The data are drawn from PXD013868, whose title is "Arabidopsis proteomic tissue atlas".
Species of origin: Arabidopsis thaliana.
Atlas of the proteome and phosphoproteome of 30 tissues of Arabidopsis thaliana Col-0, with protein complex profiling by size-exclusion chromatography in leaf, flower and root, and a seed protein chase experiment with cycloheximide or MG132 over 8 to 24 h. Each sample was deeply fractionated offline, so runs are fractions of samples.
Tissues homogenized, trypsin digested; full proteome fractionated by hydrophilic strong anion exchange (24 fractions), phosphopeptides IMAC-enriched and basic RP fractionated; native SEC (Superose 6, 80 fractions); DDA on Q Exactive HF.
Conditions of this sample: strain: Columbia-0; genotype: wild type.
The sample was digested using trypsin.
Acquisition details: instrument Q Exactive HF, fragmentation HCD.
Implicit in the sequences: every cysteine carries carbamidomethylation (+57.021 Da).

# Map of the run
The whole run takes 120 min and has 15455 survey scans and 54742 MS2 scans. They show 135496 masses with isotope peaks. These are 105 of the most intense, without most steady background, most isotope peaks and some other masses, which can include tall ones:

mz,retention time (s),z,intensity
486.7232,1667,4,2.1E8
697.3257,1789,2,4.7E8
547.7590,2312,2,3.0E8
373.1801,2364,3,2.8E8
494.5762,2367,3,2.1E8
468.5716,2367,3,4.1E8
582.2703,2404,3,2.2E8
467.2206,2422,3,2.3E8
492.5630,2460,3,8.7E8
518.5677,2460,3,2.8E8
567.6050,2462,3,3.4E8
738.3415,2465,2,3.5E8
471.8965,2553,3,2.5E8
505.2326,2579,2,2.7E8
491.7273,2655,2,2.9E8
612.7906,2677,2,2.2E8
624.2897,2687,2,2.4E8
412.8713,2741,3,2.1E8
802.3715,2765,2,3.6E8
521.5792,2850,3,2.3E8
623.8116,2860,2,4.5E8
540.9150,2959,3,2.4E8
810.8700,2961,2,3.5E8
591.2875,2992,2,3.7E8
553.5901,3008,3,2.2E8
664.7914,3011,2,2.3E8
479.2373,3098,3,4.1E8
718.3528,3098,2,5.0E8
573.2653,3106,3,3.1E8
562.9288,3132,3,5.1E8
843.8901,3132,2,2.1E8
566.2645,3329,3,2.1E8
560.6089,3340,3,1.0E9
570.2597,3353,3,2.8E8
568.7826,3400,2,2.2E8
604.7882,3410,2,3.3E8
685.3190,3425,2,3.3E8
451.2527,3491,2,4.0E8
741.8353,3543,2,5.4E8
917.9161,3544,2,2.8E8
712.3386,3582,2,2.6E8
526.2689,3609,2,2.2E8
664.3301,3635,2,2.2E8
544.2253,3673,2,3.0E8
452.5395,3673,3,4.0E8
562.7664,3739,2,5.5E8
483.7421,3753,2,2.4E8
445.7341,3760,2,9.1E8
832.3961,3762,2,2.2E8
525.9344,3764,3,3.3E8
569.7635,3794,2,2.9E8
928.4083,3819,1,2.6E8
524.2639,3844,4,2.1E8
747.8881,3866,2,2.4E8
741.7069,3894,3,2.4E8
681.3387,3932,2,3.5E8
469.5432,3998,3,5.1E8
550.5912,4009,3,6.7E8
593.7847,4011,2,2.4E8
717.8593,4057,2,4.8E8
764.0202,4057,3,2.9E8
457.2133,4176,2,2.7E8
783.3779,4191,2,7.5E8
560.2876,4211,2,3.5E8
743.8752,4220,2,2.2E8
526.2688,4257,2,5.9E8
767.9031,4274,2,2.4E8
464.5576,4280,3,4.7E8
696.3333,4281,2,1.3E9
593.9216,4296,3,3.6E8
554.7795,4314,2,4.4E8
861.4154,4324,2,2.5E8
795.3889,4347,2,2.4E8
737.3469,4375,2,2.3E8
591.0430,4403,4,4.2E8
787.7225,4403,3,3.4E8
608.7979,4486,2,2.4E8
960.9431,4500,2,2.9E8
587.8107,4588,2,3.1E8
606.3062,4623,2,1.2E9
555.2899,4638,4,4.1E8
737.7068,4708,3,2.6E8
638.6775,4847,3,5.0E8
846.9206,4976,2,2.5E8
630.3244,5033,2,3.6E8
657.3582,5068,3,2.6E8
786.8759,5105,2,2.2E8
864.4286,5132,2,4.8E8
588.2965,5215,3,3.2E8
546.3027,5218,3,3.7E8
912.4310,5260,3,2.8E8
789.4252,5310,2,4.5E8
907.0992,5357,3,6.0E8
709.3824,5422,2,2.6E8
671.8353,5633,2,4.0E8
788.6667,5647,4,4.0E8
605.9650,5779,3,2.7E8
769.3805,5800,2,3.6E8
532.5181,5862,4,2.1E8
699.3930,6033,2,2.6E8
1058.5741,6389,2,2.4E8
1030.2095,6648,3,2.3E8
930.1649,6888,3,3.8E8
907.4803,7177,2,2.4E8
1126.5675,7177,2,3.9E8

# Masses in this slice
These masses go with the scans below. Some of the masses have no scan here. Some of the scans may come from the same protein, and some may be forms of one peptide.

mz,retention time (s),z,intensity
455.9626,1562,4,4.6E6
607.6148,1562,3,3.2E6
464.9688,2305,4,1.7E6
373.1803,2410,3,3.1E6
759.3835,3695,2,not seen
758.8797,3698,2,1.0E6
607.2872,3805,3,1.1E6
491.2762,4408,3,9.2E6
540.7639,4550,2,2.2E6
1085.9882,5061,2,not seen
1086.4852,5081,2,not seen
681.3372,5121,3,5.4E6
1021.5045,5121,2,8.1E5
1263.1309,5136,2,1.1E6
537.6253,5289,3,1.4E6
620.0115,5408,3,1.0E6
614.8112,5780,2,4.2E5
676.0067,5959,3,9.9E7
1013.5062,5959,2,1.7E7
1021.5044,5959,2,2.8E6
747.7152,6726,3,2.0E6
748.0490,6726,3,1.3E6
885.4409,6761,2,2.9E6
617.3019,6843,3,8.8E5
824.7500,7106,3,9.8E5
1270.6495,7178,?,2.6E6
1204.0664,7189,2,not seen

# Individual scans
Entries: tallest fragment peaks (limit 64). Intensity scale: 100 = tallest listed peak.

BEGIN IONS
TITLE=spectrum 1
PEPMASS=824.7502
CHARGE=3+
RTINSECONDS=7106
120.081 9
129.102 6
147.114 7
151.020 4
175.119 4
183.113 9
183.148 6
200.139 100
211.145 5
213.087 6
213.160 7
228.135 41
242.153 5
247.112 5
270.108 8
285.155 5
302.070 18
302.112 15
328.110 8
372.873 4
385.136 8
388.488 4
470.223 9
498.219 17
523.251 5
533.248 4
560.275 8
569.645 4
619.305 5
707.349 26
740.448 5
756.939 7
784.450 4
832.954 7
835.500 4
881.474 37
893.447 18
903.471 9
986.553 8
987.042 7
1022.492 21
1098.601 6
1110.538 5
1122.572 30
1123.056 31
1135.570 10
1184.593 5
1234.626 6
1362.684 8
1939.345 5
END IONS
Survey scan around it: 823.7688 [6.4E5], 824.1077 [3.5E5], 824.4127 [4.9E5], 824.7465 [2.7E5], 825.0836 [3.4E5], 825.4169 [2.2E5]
Possible peptides: {"NLGNSMLEHIQVIESVFQQER picked at isotope +1": "very strong"}
Source protein: Ypt/Rab-GAP domain of gyp1p superfamily protein (F27B13.190, Q9SZR5)
Fragment matches:
mz,ion
120.081,immonium F
175.119,y1
200.139,a2
213.160,internal-VI
228.135,b2
285.155,b3
560.275,y4
619.305,b11^2
707.349,y5
893.447,y7
1022.492,y8
1122.572,y19^2
1135.570,y9
1234.626,y10
1362.684,y11

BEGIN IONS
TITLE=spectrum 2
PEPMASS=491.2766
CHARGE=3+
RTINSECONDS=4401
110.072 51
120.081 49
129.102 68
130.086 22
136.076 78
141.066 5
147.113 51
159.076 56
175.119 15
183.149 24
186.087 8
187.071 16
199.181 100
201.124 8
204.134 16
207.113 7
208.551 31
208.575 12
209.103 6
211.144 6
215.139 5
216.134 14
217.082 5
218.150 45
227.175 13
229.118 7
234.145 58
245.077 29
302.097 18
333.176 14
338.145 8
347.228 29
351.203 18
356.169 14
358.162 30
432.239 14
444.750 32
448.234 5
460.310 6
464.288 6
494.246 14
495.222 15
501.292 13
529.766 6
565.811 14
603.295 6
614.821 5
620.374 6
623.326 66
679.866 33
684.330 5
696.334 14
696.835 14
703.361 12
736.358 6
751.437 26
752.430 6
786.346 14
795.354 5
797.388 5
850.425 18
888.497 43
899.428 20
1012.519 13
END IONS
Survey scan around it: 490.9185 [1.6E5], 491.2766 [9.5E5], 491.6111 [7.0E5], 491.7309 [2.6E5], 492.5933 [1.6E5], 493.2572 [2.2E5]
Possible peptides: {"IIDEIHQYILSK": "very strong"}
Source protein: Ubiquitin-conjugating enzyme E2 32 (UBC32, Q9LSP7)
Fragment matches:
mz,ion
110.072,immonium H
129.102,y1-18
130.086,y1-17
136.076,immonium Y
147.113,y1
199.181,a2
201.124,internal-LS
216.134,y2-18
217.082,internal-DE-28
227.175,b2
229.118,internal-ID
234.145,y2
245.077,internal-DE
347.228,y3
358.162,internal-IDE
444.750,y7^2
460.310,y4
495.222,internal-DEIH
501.292,y8^2
565.811,y9^2
614.821,y10-17^2
623.326,y10^2
679.866,y11^2
751.437,y6
888.497,y7
1012.519,b8

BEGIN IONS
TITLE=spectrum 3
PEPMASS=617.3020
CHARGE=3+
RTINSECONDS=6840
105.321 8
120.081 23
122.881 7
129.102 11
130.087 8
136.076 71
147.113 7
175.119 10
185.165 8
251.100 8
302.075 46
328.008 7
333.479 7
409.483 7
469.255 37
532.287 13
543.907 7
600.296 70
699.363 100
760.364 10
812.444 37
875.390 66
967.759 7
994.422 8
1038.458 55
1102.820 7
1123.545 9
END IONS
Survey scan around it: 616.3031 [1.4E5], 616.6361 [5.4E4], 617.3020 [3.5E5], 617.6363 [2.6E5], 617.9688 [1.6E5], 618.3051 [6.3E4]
Possible peptides: {"SRDQSVSDYIVMFFR": "very strong"}
Source protein: OVARIAN TUMOR DOMAIN-containing deubiquitinating enzyme 1 (OTU1, Q8LG98)
Fragment matches:
mz,ion
120.081,immonium F
136.076,immonium Y
175.119,y1
469.255,y3
600.296,y4
699.363,y5
760.364,b7
812.444,y6
875.390,b8
1038.458,b9

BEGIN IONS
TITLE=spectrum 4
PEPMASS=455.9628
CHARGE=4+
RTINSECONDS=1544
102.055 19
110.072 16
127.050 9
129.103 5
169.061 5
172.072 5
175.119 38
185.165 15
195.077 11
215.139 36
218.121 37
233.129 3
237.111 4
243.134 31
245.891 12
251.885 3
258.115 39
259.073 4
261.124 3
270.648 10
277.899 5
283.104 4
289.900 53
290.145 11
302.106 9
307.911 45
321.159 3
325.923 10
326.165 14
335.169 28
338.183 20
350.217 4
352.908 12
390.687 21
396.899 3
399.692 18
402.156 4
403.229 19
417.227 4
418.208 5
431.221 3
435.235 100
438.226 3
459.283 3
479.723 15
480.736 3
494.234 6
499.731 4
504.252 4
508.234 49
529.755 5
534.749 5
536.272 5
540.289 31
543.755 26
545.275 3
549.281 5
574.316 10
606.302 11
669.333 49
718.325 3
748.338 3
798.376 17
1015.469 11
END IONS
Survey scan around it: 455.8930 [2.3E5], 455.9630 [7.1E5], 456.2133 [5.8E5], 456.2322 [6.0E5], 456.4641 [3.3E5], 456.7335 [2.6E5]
Possible peptides: {"LVHHSPDDGGAEGNPYR": "very strong"}
Source protein: Cullin-like protein 5 (At4g12100, Q9SZ75)
Fragment matches:
mz,ion
102.055,immonium E
110.072,immonium H
175.119,y1
185.165,a2
218.121,y3^2
321.159,y2-17
338.183,y2
350.217,b3
417.227,y3-18
418.208,y3-17
435.235,y3
479.723,b9^2
508.234,b10^2
534.749,b11-18^2
543.755,b11^2
549.281,y4
574.316,b5
606.302,y5
718.325,y6-17
1015.469,b10

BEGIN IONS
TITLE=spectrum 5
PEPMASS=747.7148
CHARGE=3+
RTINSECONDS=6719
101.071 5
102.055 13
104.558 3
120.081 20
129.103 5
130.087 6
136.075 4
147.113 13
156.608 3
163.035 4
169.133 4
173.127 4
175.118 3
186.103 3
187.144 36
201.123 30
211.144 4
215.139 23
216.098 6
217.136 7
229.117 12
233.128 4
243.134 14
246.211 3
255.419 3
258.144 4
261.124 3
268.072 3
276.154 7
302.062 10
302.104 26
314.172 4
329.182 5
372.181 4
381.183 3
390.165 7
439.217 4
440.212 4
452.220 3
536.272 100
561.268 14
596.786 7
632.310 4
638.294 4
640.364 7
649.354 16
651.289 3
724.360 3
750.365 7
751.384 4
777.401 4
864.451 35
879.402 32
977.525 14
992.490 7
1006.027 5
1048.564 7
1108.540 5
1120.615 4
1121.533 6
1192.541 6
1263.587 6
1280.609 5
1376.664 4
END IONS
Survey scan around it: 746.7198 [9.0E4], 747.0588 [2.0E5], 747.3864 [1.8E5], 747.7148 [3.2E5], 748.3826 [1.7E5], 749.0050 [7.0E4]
Possible peptides: {"FRDMTVEIEAALSQIPYEK picked at isotope +1": "very strong"}
Source protein: U-box domain-containing protein 14 (PUB14, Q8VZ40)
Fragment matches:
mz,ion
101.071,immonium Q
102.055,immonium E
120.081,immonium F
129.103,y1-18
130.087,y1-17
136.075,immonium Y
147.113,y1
173.127,internal-TV-28
201.123,internal-TV
211.144,internal-IP
215.139,internal-EI-28
216.098,internal-SQ
229.117,internal-VE
233.128,internal-PY-28
243.134,internal-EI
258.144,y2-18
261.124,internal-PY
276.154,y2
314.172,internal-IEA
329.182,internal-LSQ
390.165,internal-PYE
439.217,y3
440.212,b7^2
536.272,y4
561.268,b9^2
596.786,b10^2
632.310,b11^2
649.354,y5
651.289,b5
750.365,b6
777.401,y6
864.451,y7
879.402,b7
977.525,y8
992.490,b8
1048.564,y9
1121.533,b9
1263.587,b11
1376.664,b12

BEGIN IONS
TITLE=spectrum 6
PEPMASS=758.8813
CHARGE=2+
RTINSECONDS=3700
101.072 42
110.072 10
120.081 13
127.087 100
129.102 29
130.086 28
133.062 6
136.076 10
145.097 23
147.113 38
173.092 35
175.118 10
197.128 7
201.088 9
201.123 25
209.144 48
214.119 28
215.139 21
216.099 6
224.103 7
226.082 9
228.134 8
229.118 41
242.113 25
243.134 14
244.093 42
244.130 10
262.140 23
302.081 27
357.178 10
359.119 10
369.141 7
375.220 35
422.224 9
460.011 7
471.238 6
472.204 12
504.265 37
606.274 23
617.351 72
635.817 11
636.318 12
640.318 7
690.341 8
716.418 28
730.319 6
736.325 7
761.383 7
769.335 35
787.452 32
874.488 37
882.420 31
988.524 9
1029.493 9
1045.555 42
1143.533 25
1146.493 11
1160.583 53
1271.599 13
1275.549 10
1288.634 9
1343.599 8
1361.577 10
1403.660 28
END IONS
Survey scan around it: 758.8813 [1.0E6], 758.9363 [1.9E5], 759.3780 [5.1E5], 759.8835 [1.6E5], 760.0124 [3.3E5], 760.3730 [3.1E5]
Possible peptides: {"IDQDGNSAVLELDK": "very strong"}
Source protein: Magnesium transporter MRS2-5 (MRS2-5, Q9ZPR4)
Fragment matches:
mz,ion
101.072,immonium Q
129.102,y1-18
130.086,y1-17
147.113,y1
201.123,a2
215.139,internal-LE-28
216.099,internal-DQ-28
229.118,b2
243.134,internal-LE
244.093,internal-DQ
244.130,y2-18
262.140,y2
357.178,b3
359.119,internal-DQD
375.220,y3
472.204,b4
504.265,y4
617.351,y5
635.817,y12-18^2
636.318,y12-17^2
716.418,y6
787.452,y7
874.488,y8
988.524,y9
1045.555,y10
1160.583,y11
1271.599,y12-17
1288.634,y12
1403.660,y13

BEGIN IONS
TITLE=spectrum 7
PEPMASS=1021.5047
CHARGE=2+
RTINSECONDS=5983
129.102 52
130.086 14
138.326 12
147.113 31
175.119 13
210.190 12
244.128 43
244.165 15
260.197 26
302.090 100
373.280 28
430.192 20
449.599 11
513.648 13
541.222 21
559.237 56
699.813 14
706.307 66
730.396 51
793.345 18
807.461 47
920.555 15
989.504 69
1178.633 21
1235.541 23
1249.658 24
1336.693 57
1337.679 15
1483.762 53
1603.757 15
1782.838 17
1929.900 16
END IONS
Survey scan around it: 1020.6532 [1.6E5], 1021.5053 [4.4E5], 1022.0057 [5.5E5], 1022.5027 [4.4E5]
Possible peptides: {"GEDKEFSAEEISSM[Oxidation]ILIK": "very strong"}
Source protein: Heat shock 70 kDa protein 3 (HSP70-3, O65719)
Fragment matches:
mz,ion
129.102,y1-18
130.086,y1-17
147.113,y1
244.128,internal-DK
260.197,y2
373.280,y3
430.192,b4
541.222,b5-18
559.237,b5
706.307,b6
793.345,b7
807.461,y7
920.555,y8
989.504,precursor-64^2
1178.633,y10
1235.541,b11
1249.658,y11
1336.693,y12
1483.762,y13
1782.838,b16

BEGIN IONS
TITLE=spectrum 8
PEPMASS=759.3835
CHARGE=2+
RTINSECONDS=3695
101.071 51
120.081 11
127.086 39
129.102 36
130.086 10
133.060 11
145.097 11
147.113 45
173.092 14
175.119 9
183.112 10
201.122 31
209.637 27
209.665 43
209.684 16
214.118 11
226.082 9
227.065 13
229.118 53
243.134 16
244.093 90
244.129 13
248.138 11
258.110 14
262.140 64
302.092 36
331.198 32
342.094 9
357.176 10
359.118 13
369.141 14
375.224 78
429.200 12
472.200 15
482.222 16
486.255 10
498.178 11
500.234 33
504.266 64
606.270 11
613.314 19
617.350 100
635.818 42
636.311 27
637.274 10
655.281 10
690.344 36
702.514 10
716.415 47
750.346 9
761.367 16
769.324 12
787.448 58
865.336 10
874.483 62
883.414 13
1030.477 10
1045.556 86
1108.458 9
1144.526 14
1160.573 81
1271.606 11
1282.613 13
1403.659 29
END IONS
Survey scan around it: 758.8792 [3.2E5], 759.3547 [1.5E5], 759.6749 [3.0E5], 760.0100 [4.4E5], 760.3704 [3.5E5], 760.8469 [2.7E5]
Possible peptides: {"IDQDGNSAVLELDK picked at isotope +1": "very strong"}
Source protein: Magnesium transporter MRS2-5 (MRS2-5, Q9ZPR4)
Fragment matches:
mz,ion
101.071,immonium Q
129.102,y1-18
130.086,y1-17
147.113,y1
201.122,a2
229.118,b2
243.134,internal-LE
244.093,internal-DQ
244.129,y2-18
262.140,y2
357.176,b3
359.118,internal-DQD
375.224,y3
472.200,b4
486.255,y4-18
504.266,y4
617.350,y5
635.818,y12-18^2
636.311,y12-17^2
716.415,y6
787.448,y7
874.483,y8
1045.556,y10
1160.573,y11
1271.606,y12-17
1403.659,y13

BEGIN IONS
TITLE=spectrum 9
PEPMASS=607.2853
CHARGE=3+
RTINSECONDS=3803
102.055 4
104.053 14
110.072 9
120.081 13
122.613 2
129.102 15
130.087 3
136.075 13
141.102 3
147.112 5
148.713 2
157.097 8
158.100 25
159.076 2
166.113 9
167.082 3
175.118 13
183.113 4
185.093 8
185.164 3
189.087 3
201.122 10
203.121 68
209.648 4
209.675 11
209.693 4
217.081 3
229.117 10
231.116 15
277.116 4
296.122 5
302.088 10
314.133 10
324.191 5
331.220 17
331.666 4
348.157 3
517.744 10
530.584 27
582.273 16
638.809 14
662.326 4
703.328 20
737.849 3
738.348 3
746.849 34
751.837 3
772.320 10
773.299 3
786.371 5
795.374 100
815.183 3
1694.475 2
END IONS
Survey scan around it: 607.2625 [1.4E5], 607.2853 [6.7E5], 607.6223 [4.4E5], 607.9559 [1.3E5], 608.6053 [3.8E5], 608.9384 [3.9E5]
Possible peptides: {"MVPSEIESLGDESDRR": "very strong"}
Source protein: Ypt/Rab-GAP domain of gyp1p superfamily protein (F27B13.190, Q9SZR5)
Fragment matches:
mz,ion
102.055,immonium E
104.053,immonium M
157.097,internal-PS-28
166.113,y2^2
167.082,internal-PS-18
175.118,y1
183.113,internal-SL-18
185.093,internal-PS
189.087,internal-SE-28
201.122,internal-SL
203.121,a2
217.081,internal-SE
231.116,b2
296.122,internal-PSE-18
314.133,internal-PSE
331.220,y2
331.666,y5^2
517.744,y9^2
530.584,y14^3
582.273,y10^2
638.809,y11^2
662.326,y5
703.328,y12^2
737.849,y13-18^2
738.348,y13-17^2
746.849,y13^2
786.371,b7
795.374,y14^2

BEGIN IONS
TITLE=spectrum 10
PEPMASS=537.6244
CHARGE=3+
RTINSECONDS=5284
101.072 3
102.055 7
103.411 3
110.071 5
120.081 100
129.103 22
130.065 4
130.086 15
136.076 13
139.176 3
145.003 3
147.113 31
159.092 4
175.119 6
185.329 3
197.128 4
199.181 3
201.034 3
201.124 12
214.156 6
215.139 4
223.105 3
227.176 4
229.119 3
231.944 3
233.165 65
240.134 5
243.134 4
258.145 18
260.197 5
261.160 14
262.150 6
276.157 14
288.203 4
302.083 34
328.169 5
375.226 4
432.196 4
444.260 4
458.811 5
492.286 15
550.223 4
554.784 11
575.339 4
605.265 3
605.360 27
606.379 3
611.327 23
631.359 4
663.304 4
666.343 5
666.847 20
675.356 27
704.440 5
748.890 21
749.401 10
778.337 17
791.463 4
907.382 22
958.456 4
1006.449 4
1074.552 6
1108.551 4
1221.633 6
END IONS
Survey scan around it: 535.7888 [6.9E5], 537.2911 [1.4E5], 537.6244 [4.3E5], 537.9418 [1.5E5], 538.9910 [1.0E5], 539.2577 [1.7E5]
Possible peptides: {"LFQLFDRDSLVEK picked at isotope +1": "very strong"}
Source protein: U-box domain-containing protein 14 (PUB14, Q8VZ40)
Fragment matches:
mz,ion
101.072,immonium Q
102.055,immonium E
120.081,immonium F
129.103,y1-18
130.065,y2-17^2
130.086,y1-17
147.113,y1
201.124,internal-SL
229.119,internal-VE
233.165,a2
258.145,y2-18
261.160,b2
276.157,y2
375.226,y3
554.784,y9^2
575.339,y5
611.327,y10^2
631.359,b5-18
666.343,y11-18^2
666.847,y11-17^2
675.356,y11^2
748.890,y12^2
1108.551,y9
1221.633,y10

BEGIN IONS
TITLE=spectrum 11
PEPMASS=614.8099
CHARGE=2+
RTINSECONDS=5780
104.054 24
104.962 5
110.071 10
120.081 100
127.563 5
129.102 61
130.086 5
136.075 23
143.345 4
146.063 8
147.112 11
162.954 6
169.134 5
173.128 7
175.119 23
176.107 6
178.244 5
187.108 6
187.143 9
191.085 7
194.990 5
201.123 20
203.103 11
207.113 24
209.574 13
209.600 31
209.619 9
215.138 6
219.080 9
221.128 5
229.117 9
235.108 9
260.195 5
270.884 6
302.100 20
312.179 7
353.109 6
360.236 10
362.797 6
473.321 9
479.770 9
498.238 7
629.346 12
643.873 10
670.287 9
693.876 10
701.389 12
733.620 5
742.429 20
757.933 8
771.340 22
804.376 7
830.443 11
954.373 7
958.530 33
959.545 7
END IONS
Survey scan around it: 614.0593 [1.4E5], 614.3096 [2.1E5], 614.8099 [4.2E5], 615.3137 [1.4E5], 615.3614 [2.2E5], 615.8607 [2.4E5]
Possible peptides: none found

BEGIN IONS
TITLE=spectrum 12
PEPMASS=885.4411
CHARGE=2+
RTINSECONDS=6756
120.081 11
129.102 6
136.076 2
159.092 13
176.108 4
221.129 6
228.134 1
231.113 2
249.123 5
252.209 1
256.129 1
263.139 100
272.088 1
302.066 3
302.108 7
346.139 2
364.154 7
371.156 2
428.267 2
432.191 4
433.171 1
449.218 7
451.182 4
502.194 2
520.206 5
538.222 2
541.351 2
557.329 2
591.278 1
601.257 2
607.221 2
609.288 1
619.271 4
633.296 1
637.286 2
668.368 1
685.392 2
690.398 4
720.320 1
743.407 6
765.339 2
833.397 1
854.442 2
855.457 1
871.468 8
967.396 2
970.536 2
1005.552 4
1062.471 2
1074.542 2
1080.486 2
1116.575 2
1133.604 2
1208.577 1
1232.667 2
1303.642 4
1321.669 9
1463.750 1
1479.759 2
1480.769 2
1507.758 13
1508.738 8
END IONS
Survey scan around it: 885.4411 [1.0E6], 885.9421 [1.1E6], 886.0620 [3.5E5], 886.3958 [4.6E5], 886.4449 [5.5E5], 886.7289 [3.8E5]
Possible peptides: {"FTDSSVQSDIKLWPF": "very strong"}
Source protein: Heat shock 70 kDa protein 3 (HSP70-3, O65719)
Fragment matches:
mz,ion
120.081,immonium F
159.092,immonium W
221.129,a2
228.134,internal-VQ
231.113,b2-18
249.123,b2
263.139,y2
346.139,b3-18
364.154,b3
428.267,internal-KLW
433.171,b4-18
449.218,y3
451.182,b4
520.206,b5-18
538.222,b5
541.351,internal-IKLW
609.288,a6
619.271,b6-18
637.286,b6
690.398,y5
765.339,b7
967.396,b9
1005.552,y8
1062.471,b10-18
1080.486,b10
1116.575,y9-17
1133.604,y9
1208.577,b11
1232.667,y10
1303.642,b12-18
1321.669,b12
1507.758,b13

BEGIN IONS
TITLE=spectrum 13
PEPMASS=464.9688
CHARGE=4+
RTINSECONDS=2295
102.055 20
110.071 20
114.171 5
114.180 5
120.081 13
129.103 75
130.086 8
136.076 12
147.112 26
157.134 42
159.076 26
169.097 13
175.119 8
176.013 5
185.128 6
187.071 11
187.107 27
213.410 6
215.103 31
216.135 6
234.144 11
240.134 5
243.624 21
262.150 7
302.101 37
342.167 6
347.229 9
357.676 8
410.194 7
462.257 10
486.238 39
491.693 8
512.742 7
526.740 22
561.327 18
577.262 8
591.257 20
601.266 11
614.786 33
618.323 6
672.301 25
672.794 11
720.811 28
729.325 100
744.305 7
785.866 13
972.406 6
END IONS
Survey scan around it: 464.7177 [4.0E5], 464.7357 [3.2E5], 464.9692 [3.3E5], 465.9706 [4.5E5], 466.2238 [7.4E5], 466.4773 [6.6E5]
Possible peptides: {"VDAINDERNDLDSHSR picked at isotope +1": "very strong"}
Source protein: Phosphatidate phosphatase PAH1 (PAH1, Q9SF47)
Fragment matches:
mz,ion
102.055,immonium E
110.071,immonium H
157.134,internal-AI-28
159.076,internal-DA-28
175.119,y1
185.128,internal-AI
187.071,internal-DA
187.107,a2
215.103,b2
243.624,y4^2
262.150,y2
357.676,y6^2
410.194,y10^3
486.238,y4
601.266,y5
614.786,y10^2
672.301,y11^2
720.811,b13-17^2
729.325,b13^2
785.866,y13^2

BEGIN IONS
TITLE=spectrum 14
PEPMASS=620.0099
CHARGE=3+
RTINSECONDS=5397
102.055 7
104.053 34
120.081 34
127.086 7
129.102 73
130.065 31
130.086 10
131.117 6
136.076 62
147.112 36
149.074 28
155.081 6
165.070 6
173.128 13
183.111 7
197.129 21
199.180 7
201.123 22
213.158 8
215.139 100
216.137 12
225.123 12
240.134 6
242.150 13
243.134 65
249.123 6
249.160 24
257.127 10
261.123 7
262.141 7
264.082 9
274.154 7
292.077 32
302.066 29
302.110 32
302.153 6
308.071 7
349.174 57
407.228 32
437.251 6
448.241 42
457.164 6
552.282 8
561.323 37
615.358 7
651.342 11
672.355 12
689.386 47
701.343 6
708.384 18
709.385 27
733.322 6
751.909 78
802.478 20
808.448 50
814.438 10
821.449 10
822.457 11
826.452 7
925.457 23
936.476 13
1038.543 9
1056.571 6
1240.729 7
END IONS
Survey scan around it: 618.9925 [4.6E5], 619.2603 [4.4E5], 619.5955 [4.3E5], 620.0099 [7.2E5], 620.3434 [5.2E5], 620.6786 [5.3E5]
Possible peptides: {"ELLSGEKEGLLQLVSDK": "very strong"}
Source protein: L-ascorbate peroxidase 1, cytosolic (APX1, Q05431)
Fragment matches:
mz,ion
102.055,a1
129.102,y1-18
130.086,y1-17
147.112,y1
173.128,internal-LS-28
183.111,internal-LS-18
201.123,internal-LS
213.158,internal-LV
215.139,a2
225.123,b2-18
242.150,internal-LQ
243.134,b2
262.141,y2
349.174,y3
448.241,y4
561.323,y5
615.358,y11^2
672.355,y6-17
689.386,y6
708.384,y13^2
751.909,y14^2
802.478,y7
808.448,y15^2
925.457,b9-18
1038.543,b10-18
1056.571,b10

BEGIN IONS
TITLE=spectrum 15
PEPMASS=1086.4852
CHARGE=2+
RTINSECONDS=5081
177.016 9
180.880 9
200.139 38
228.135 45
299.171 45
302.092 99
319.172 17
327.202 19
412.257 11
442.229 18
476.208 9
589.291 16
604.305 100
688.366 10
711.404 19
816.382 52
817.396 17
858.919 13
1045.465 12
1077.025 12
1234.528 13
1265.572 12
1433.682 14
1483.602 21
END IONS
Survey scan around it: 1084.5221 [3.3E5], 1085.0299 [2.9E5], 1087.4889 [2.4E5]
Possible peptides: {"NLVDFVTM[Oxidation]ESSDPDPSTGSR picked at isotope +2": "strong"}
Source protein: U-box domain-containing protein 14 (PUB14, Q8VZ40)
Fragment matches:
mz,ion
200.139,a2
228.135,b2
319.172,y3
327.202,b3
442.229,b4
604.305,y6
688.366,b6
816.382,y8
1234.528,y12

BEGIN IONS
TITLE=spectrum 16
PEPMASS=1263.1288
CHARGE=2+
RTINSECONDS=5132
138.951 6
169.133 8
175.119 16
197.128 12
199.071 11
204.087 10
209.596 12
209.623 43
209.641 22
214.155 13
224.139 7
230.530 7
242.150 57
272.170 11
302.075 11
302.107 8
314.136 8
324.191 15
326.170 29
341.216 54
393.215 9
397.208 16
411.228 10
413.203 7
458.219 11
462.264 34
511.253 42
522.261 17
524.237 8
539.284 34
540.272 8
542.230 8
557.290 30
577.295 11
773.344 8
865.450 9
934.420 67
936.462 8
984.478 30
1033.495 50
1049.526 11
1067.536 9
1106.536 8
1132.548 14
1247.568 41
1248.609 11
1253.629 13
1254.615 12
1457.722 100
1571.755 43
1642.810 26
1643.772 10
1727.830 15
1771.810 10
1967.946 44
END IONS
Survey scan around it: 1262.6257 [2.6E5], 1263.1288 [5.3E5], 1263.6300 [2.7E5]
Possible peptides: {"QLVSEPVEANPIDVVNNEDSSIR picked at isotope +1": "very strong"}
Source protein: Ypt/Rab-GAP domain of gyp1p superfamily protein (F27B13.190, Q9SZR5)
Fragment matches:
mz,ion
169.133,internal-PV-28
175.119,y1
197.128,internal-PV
214.155,a2
224.139,b2-18
242.150,b2
314.136,internal-SEP
324.191,b3-17
326.170,internal-EPV
341.216,b3
397.208,internal-PVEA
411.228,b4-17
413.203,internal-VSEP
462.264,y4
511.253,internal-PVEAN
539.284,b5-18
540.272,b5-17
557.290,b5
577.295,y5
934.420,y8
936.462,b9-17
984.478,y18^2
1033.495,y9
1049.526,b10-18
1067.536,b10
1132.548,y10
1247.568,y11
1253.629,precursor-18^2
1457.722,y13
1571.755,y14
1642.810,y15
1967.946,y18

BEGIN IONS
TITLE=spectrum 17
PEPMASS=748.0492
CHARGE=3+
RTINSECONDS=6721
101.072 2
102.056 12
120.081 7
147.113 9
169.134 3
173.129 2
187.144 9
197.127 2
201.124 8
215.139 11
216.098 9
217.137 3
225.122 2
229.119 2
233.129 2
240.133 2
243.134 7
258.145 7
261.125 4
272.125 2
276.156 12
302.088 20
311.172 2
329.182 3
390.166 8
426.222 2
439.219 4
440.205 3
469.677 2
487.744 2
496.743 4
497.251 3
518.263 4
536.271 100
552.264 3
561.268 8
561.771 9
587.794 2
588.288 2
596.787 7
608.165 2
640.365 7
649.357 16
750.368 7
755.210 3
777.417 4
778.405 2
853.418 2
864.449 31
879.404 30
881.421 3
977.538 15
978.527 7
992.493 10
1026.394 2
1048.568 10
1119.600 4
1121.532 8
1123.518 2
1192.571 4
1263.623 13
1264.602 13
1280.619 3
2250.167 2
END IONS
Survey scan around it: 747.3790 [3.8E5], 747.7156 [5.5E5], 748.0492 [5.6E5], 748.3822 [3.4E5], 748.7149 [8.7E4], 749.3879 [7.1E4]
Possible peptides: {"FRDMTVEIEAALSQIPYEK picked at isotope +2": "very strong"}
Source protein: U-box domain-containing protein 14 (PUB14, Q8VZ40)
Fragment matches:
mz,ion
101.072,immonium Q
102.056,immonium E
120.081,immonium F
147.113,y1
173.129,internal-TV-28
201.124,internal-TV
215.139,internal-EI-28
216.098,internal-SQ
225.122,internal-EI-18
229.119,internal-VE
233.129,internal-PY-28
243.134,internal-EI
258.145,y2-18
261.125,internal-PY
272.125,internal-EAA
276.156,y2
311.172,internal-LSQ-18
329.182,internal-LSQ
390.166,internal-PYE
439.219,y3
440.205,b7^2
487.744,b8-18^2
496.743,b8^2
518.263,y4-18
536.271,y4
552.264,b9-18^2
561.268,b9^2
561.771,b9^2 isotope
596.787,b10^2
649.357,y5
750.368,b6
777.417,y6
864.449,y7
879.404,b7
977.538,y8
992.493,b8
1048.568,y9
1119.600,y10
1121.532,b9
1192.571,b10

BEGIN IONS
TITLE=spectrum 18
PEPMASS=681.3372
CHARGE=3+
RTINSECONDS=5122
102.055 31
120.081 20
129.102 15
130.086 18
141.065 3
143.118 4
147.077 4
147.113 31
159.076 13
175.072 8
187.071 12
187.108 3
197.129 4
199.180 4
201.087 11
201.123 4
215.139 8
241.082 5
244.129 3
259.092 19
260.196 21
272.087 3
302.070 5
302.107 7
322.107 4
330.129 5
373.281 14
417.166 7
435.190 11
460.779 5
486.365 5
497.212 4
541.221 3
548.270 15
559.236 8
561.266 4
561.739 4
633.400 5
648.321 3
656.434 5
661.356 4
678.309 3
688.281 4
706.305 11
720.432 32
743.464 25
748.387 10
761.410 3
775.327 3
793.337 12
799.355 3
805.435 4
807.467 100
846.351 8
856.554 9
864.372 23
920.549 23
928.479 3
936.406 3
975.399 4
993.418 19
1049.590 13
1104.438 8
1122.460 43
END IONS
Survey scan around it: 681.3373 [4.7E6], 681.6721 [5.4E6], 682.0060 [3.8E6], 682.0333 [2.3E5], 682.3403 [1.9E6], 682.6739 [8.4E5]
Same neutral mass as scan 7, at another charge, but 14 min earlier. Recurring here: scan 7's b5, b6, b7, y1, y2, y3, y7 and y8.
Possible peptides: {"GEDKEFSAEEISSM[Oxidation]ILIK": "very strong"}
Source protein: Heat shock 70 kDa protein 3 (HSP70-3, O65719)
Fragment matches:
mz,ion
102.055,immonium E
120.081,immonium F
129.102,y1-18
130.086,y1-17
147.077,internal-SS-28
147.113,y1
159.076,a2
175.072,internal-SS
187.071,b2
201.087,internal-AE
201.123,internal-IS
241.082,internal-EE-18
244.129,internal-DK
259.092,internal-EE
260.196,y2
322.107,internal-SSM[Oxidation]
330.129,internal-AEE
373.281,y3
435.190,internal-EFSA
460.779,y8^2
486.365,y4
497.212,b9^2
541.221,b5-18
559.236,b5
561.739,b10^2
633.400,y5
656.434,y6-64
678.309,a6
706.305,b6
720.432,y6
743.464,y7-64
775.327,b7-18
793.337,b7
807.467,y7
856.554,y8-64
864.372,b8
920.549,y8
928.479,y16^2
975.399,b9-18
993.418,b9
1049.590,y9
1122.460,b10

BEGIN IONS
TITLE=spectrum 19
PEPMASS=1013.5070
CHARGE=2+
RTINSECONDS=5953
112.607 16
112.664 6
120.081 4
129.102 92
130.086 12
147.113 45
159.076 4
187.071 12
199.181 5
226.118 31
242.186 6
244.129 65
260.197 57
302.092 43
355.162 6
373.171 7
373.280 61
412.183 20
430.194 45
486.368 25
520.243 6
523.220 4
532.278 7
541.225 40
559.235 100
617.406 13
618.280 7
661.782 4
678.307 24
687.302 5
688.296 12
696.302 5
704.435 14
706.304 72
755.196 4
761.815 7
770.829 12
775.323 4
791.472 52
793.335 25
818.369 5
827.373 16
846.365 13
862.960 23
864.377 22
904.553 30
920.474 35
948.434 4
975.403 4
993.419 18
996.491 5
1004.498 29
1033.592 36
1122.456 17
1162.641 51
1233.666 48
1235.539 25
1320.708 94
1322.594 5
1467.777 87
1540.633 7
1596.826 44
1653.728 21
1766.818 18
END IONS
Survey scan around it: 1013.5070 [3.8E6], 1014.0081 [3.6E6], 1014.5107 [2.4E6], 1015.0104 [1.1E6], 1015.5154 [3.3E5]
Relative to scan 18, the neutral mass is about 15.99 Da lighter. Recurring here: scan 18's b7, b8, b9, b10, y1, y2, y3 and y4. Moved by the same mass: that scan's y5 to 617.406, y6 to 704.435, y7 to 791.472, y8 to 904.553, y9 to 1033.592.
Possible peptides: {"GEDKEFSAEEISSMILIK": "very strong"}
Source protein: Heat shock 70 kDa protein 3 (HSP70-3, O65719)
Fragment matches:
mz,ion
120.081,immonium F
129.102,y1-18
130.086,y1-17
147.113,y1
159.076,a2
187.071,b2
242.186,y2-18
244.129,internal-DK
260.197,y2
355.162,internal-EDK-18
373.171,internal-EDK
373.280,y3
412.183,b4-18
430.194,b4
486.368,y4
520.243,internal-DKEF
541.225,b5-18
559.235,b5
617.406,y5
618.280,b11^2
661.782,b12^2
678.307,a6
688.296,b6-18
696.302,b13-18^2
704.435,y6
706.304,b6
761.815,b14-18^2
770.829,b14^2
775.323,b7-18
791.472,y7
793.335,b7
818.369,b15-18^2
827.373,b15^2
846.365,b8-18
862.960,y15^2
864.377,b8
904.553,y8
920.474,y16^2
975.403,b9-18
993.419,b9
1004.498,precursor-18^2
1033.592,y9
1122.456,b10
1162.641,y10
1233.666,y11
1235.539,b11
1320.708,y12
1467.777,y13
1540.633,b14
1596.826,y14
1653.728,b15
1766.818,b16

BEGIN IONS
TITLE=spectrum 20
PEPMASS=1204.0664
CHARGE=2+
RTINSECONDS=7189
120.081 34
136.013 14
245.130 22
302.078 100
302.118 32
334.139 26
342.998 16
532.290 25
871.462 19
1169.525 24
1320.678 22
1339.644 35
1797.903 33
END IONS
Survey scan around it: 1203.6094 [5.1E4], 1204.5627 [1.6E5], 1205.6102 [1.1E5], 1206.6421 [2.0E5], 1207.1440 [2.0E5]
Possible peptides: {"ADFFEPFITGLSNATVDQFCK": "weak"}
Source protein: OVARIAN TUMOR DOMAIN-containing deubiquitinating enzyme 1 (OTU1, Q8LG98), if the peptide is right
Fragment matches:
mz,ion
120.081,immonium F
334.139,b3
1169.525,y10
1339.644,y12
1797.903,y16

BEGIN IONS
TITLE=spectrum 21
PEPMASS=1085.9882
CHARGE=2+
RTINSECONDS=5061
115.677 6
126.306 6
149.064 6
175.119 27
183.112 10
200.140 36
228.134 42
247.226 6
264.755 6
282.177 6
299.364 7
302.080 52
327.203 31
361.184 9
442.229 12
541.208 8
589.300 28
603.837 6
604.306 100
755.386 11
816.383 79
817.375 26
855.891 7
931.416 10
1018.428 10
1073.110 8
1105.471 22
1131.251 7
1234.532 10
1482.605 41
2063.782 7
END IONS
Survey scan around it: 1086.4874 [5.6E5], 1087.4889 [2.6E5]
Possible peptides: {"NLVDFVTM[Oxidation]ESSDPDPSTGSR picked at isotope +1": "very strong"}
Source protein: U-box domain-containing protein 14 (PUB14, Q8VZ40)
Fragment matches:
mz,ion
175.119,y1
200.140,a2
228.134,b2
327.203,b3
442.229,b4
589.300,b5
604.306,y6
816.383,y8
931.416,y9
1018.428,y10
1105.471,y11
1234.532,y12
1482.605,y14

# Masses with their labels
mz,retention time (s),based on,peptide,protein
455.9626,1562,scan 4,LVHHSPDDGGAEGNPYR,At4g12100
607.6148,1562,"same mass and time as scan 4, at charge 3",LVHHSPDDGGAEGNPYR,At4g12100
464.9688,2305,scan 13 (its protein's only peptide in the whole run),VDAINDERNDLDSHSR picked at isotope +1,PAH1 (rests on one peptide)
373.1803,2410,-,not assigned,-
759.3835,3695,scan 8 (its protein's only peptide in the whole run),IDQDGNSAVLELDK picked at isotope +1,MRS2-5 (rests on one peptide)
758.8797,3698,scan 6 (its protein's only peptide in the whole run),IDQDGNSAVLELDK,MRS2-5 (rests on one peptide)
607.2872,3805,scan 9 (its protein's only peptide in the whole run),MVPSEIESLGDESDRR,F27B13.190 (rests on one peptide)
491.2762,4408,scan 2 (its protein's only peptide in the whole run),IIDEIHQYILSK,UBC32 (rests on one peptide)
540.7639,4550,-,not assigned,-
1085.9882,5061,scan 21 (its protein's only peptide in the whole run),NLVDFVTM[Oxidation]ESSDPDPSTGSR picked at isotope +1,PUB14 (rests on one peptide)
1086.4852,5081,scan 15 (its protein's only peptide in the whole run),NLVDFVTM[Oxidation]ESSDPDPSTGSR picked at isotope +2,PUB14 (rests on one peptide)
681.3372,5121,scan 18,GEDKEFSAEEISSM[Oxidation]ILIK,HSP70-3
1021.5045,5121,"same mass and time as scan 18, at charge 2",GEDKEFSAEEISSM[Oxidation]ILIK,HSP70-3
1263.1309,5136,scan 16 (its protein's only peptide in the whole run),QLVSEPVEANPIDVVNNEDSSIR picked at isotope +1,F27B13.190 (rests on one peptide)
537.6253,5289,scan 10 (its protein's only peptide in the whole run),LFQLFDRDSLVEK picked at isotope +1,PUB14 (rests on one peptide)
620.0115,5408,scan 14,ELLSGEKEGLLQLVSDK,APX1
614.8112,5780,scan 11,not assigned,-
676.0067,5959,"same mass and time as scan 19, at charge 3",GEDKEFSAEEISSMILIK,HSP70-3
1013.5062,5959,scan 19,GEDKEFSAEEISSMILIK,HSP70-3
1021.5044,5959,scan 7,GEDKEFSAEEISSM[Oxidation]ILIK,HSP70-3
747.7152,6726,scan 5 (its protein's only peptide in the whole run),FRDMTVEIEAALSQIPYEK picked at isotope +1,PUB14 (rests on one peptide)
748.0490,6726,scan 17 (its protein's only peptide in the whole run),FRDMTVEIEAALSQIPYEK picked at isotope +2,PUB14 (rests on one peptide)
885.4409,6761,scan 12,FTDSSVQSDIKLWPF,HSP70-3
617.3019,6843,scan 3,SRDQSVSDYIVMFFR,OTU1
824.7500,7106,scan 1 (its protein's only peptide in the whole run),NLGNSMLEHIQVIESVFQQER picked at isotope +1,F27B13.190 (rests on one peptide)
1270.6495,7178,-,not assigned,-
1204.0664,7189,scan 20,ADFFEPFITGLSNATVDQFCK (uncertain),"OTU1, if the peptide is right"

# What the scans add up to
- Scans 1, 9 and 16: 3 peptides of Ypt/Rab-GAP domain of gyp1p superfamily protein (F27B13.190, Q9SZR5). These scans cover residues 1-16, 550-572 and 767-787 of its 828 residues.
- Scans 5, 10, 15, 17 and 21: 3 peptides of U-box domain-containing protein 14 (PUB14, Q8VZ40). These scans cover residues 92-123 and 219-238 of its 632 residues.
- Scans 7, 12, 18 and 19: 2 peptides of Heat shock 70 kDa protein 3 (HSP70-3, O65719). These scans cover residues 81-95 and 113-130 of its 649 residues.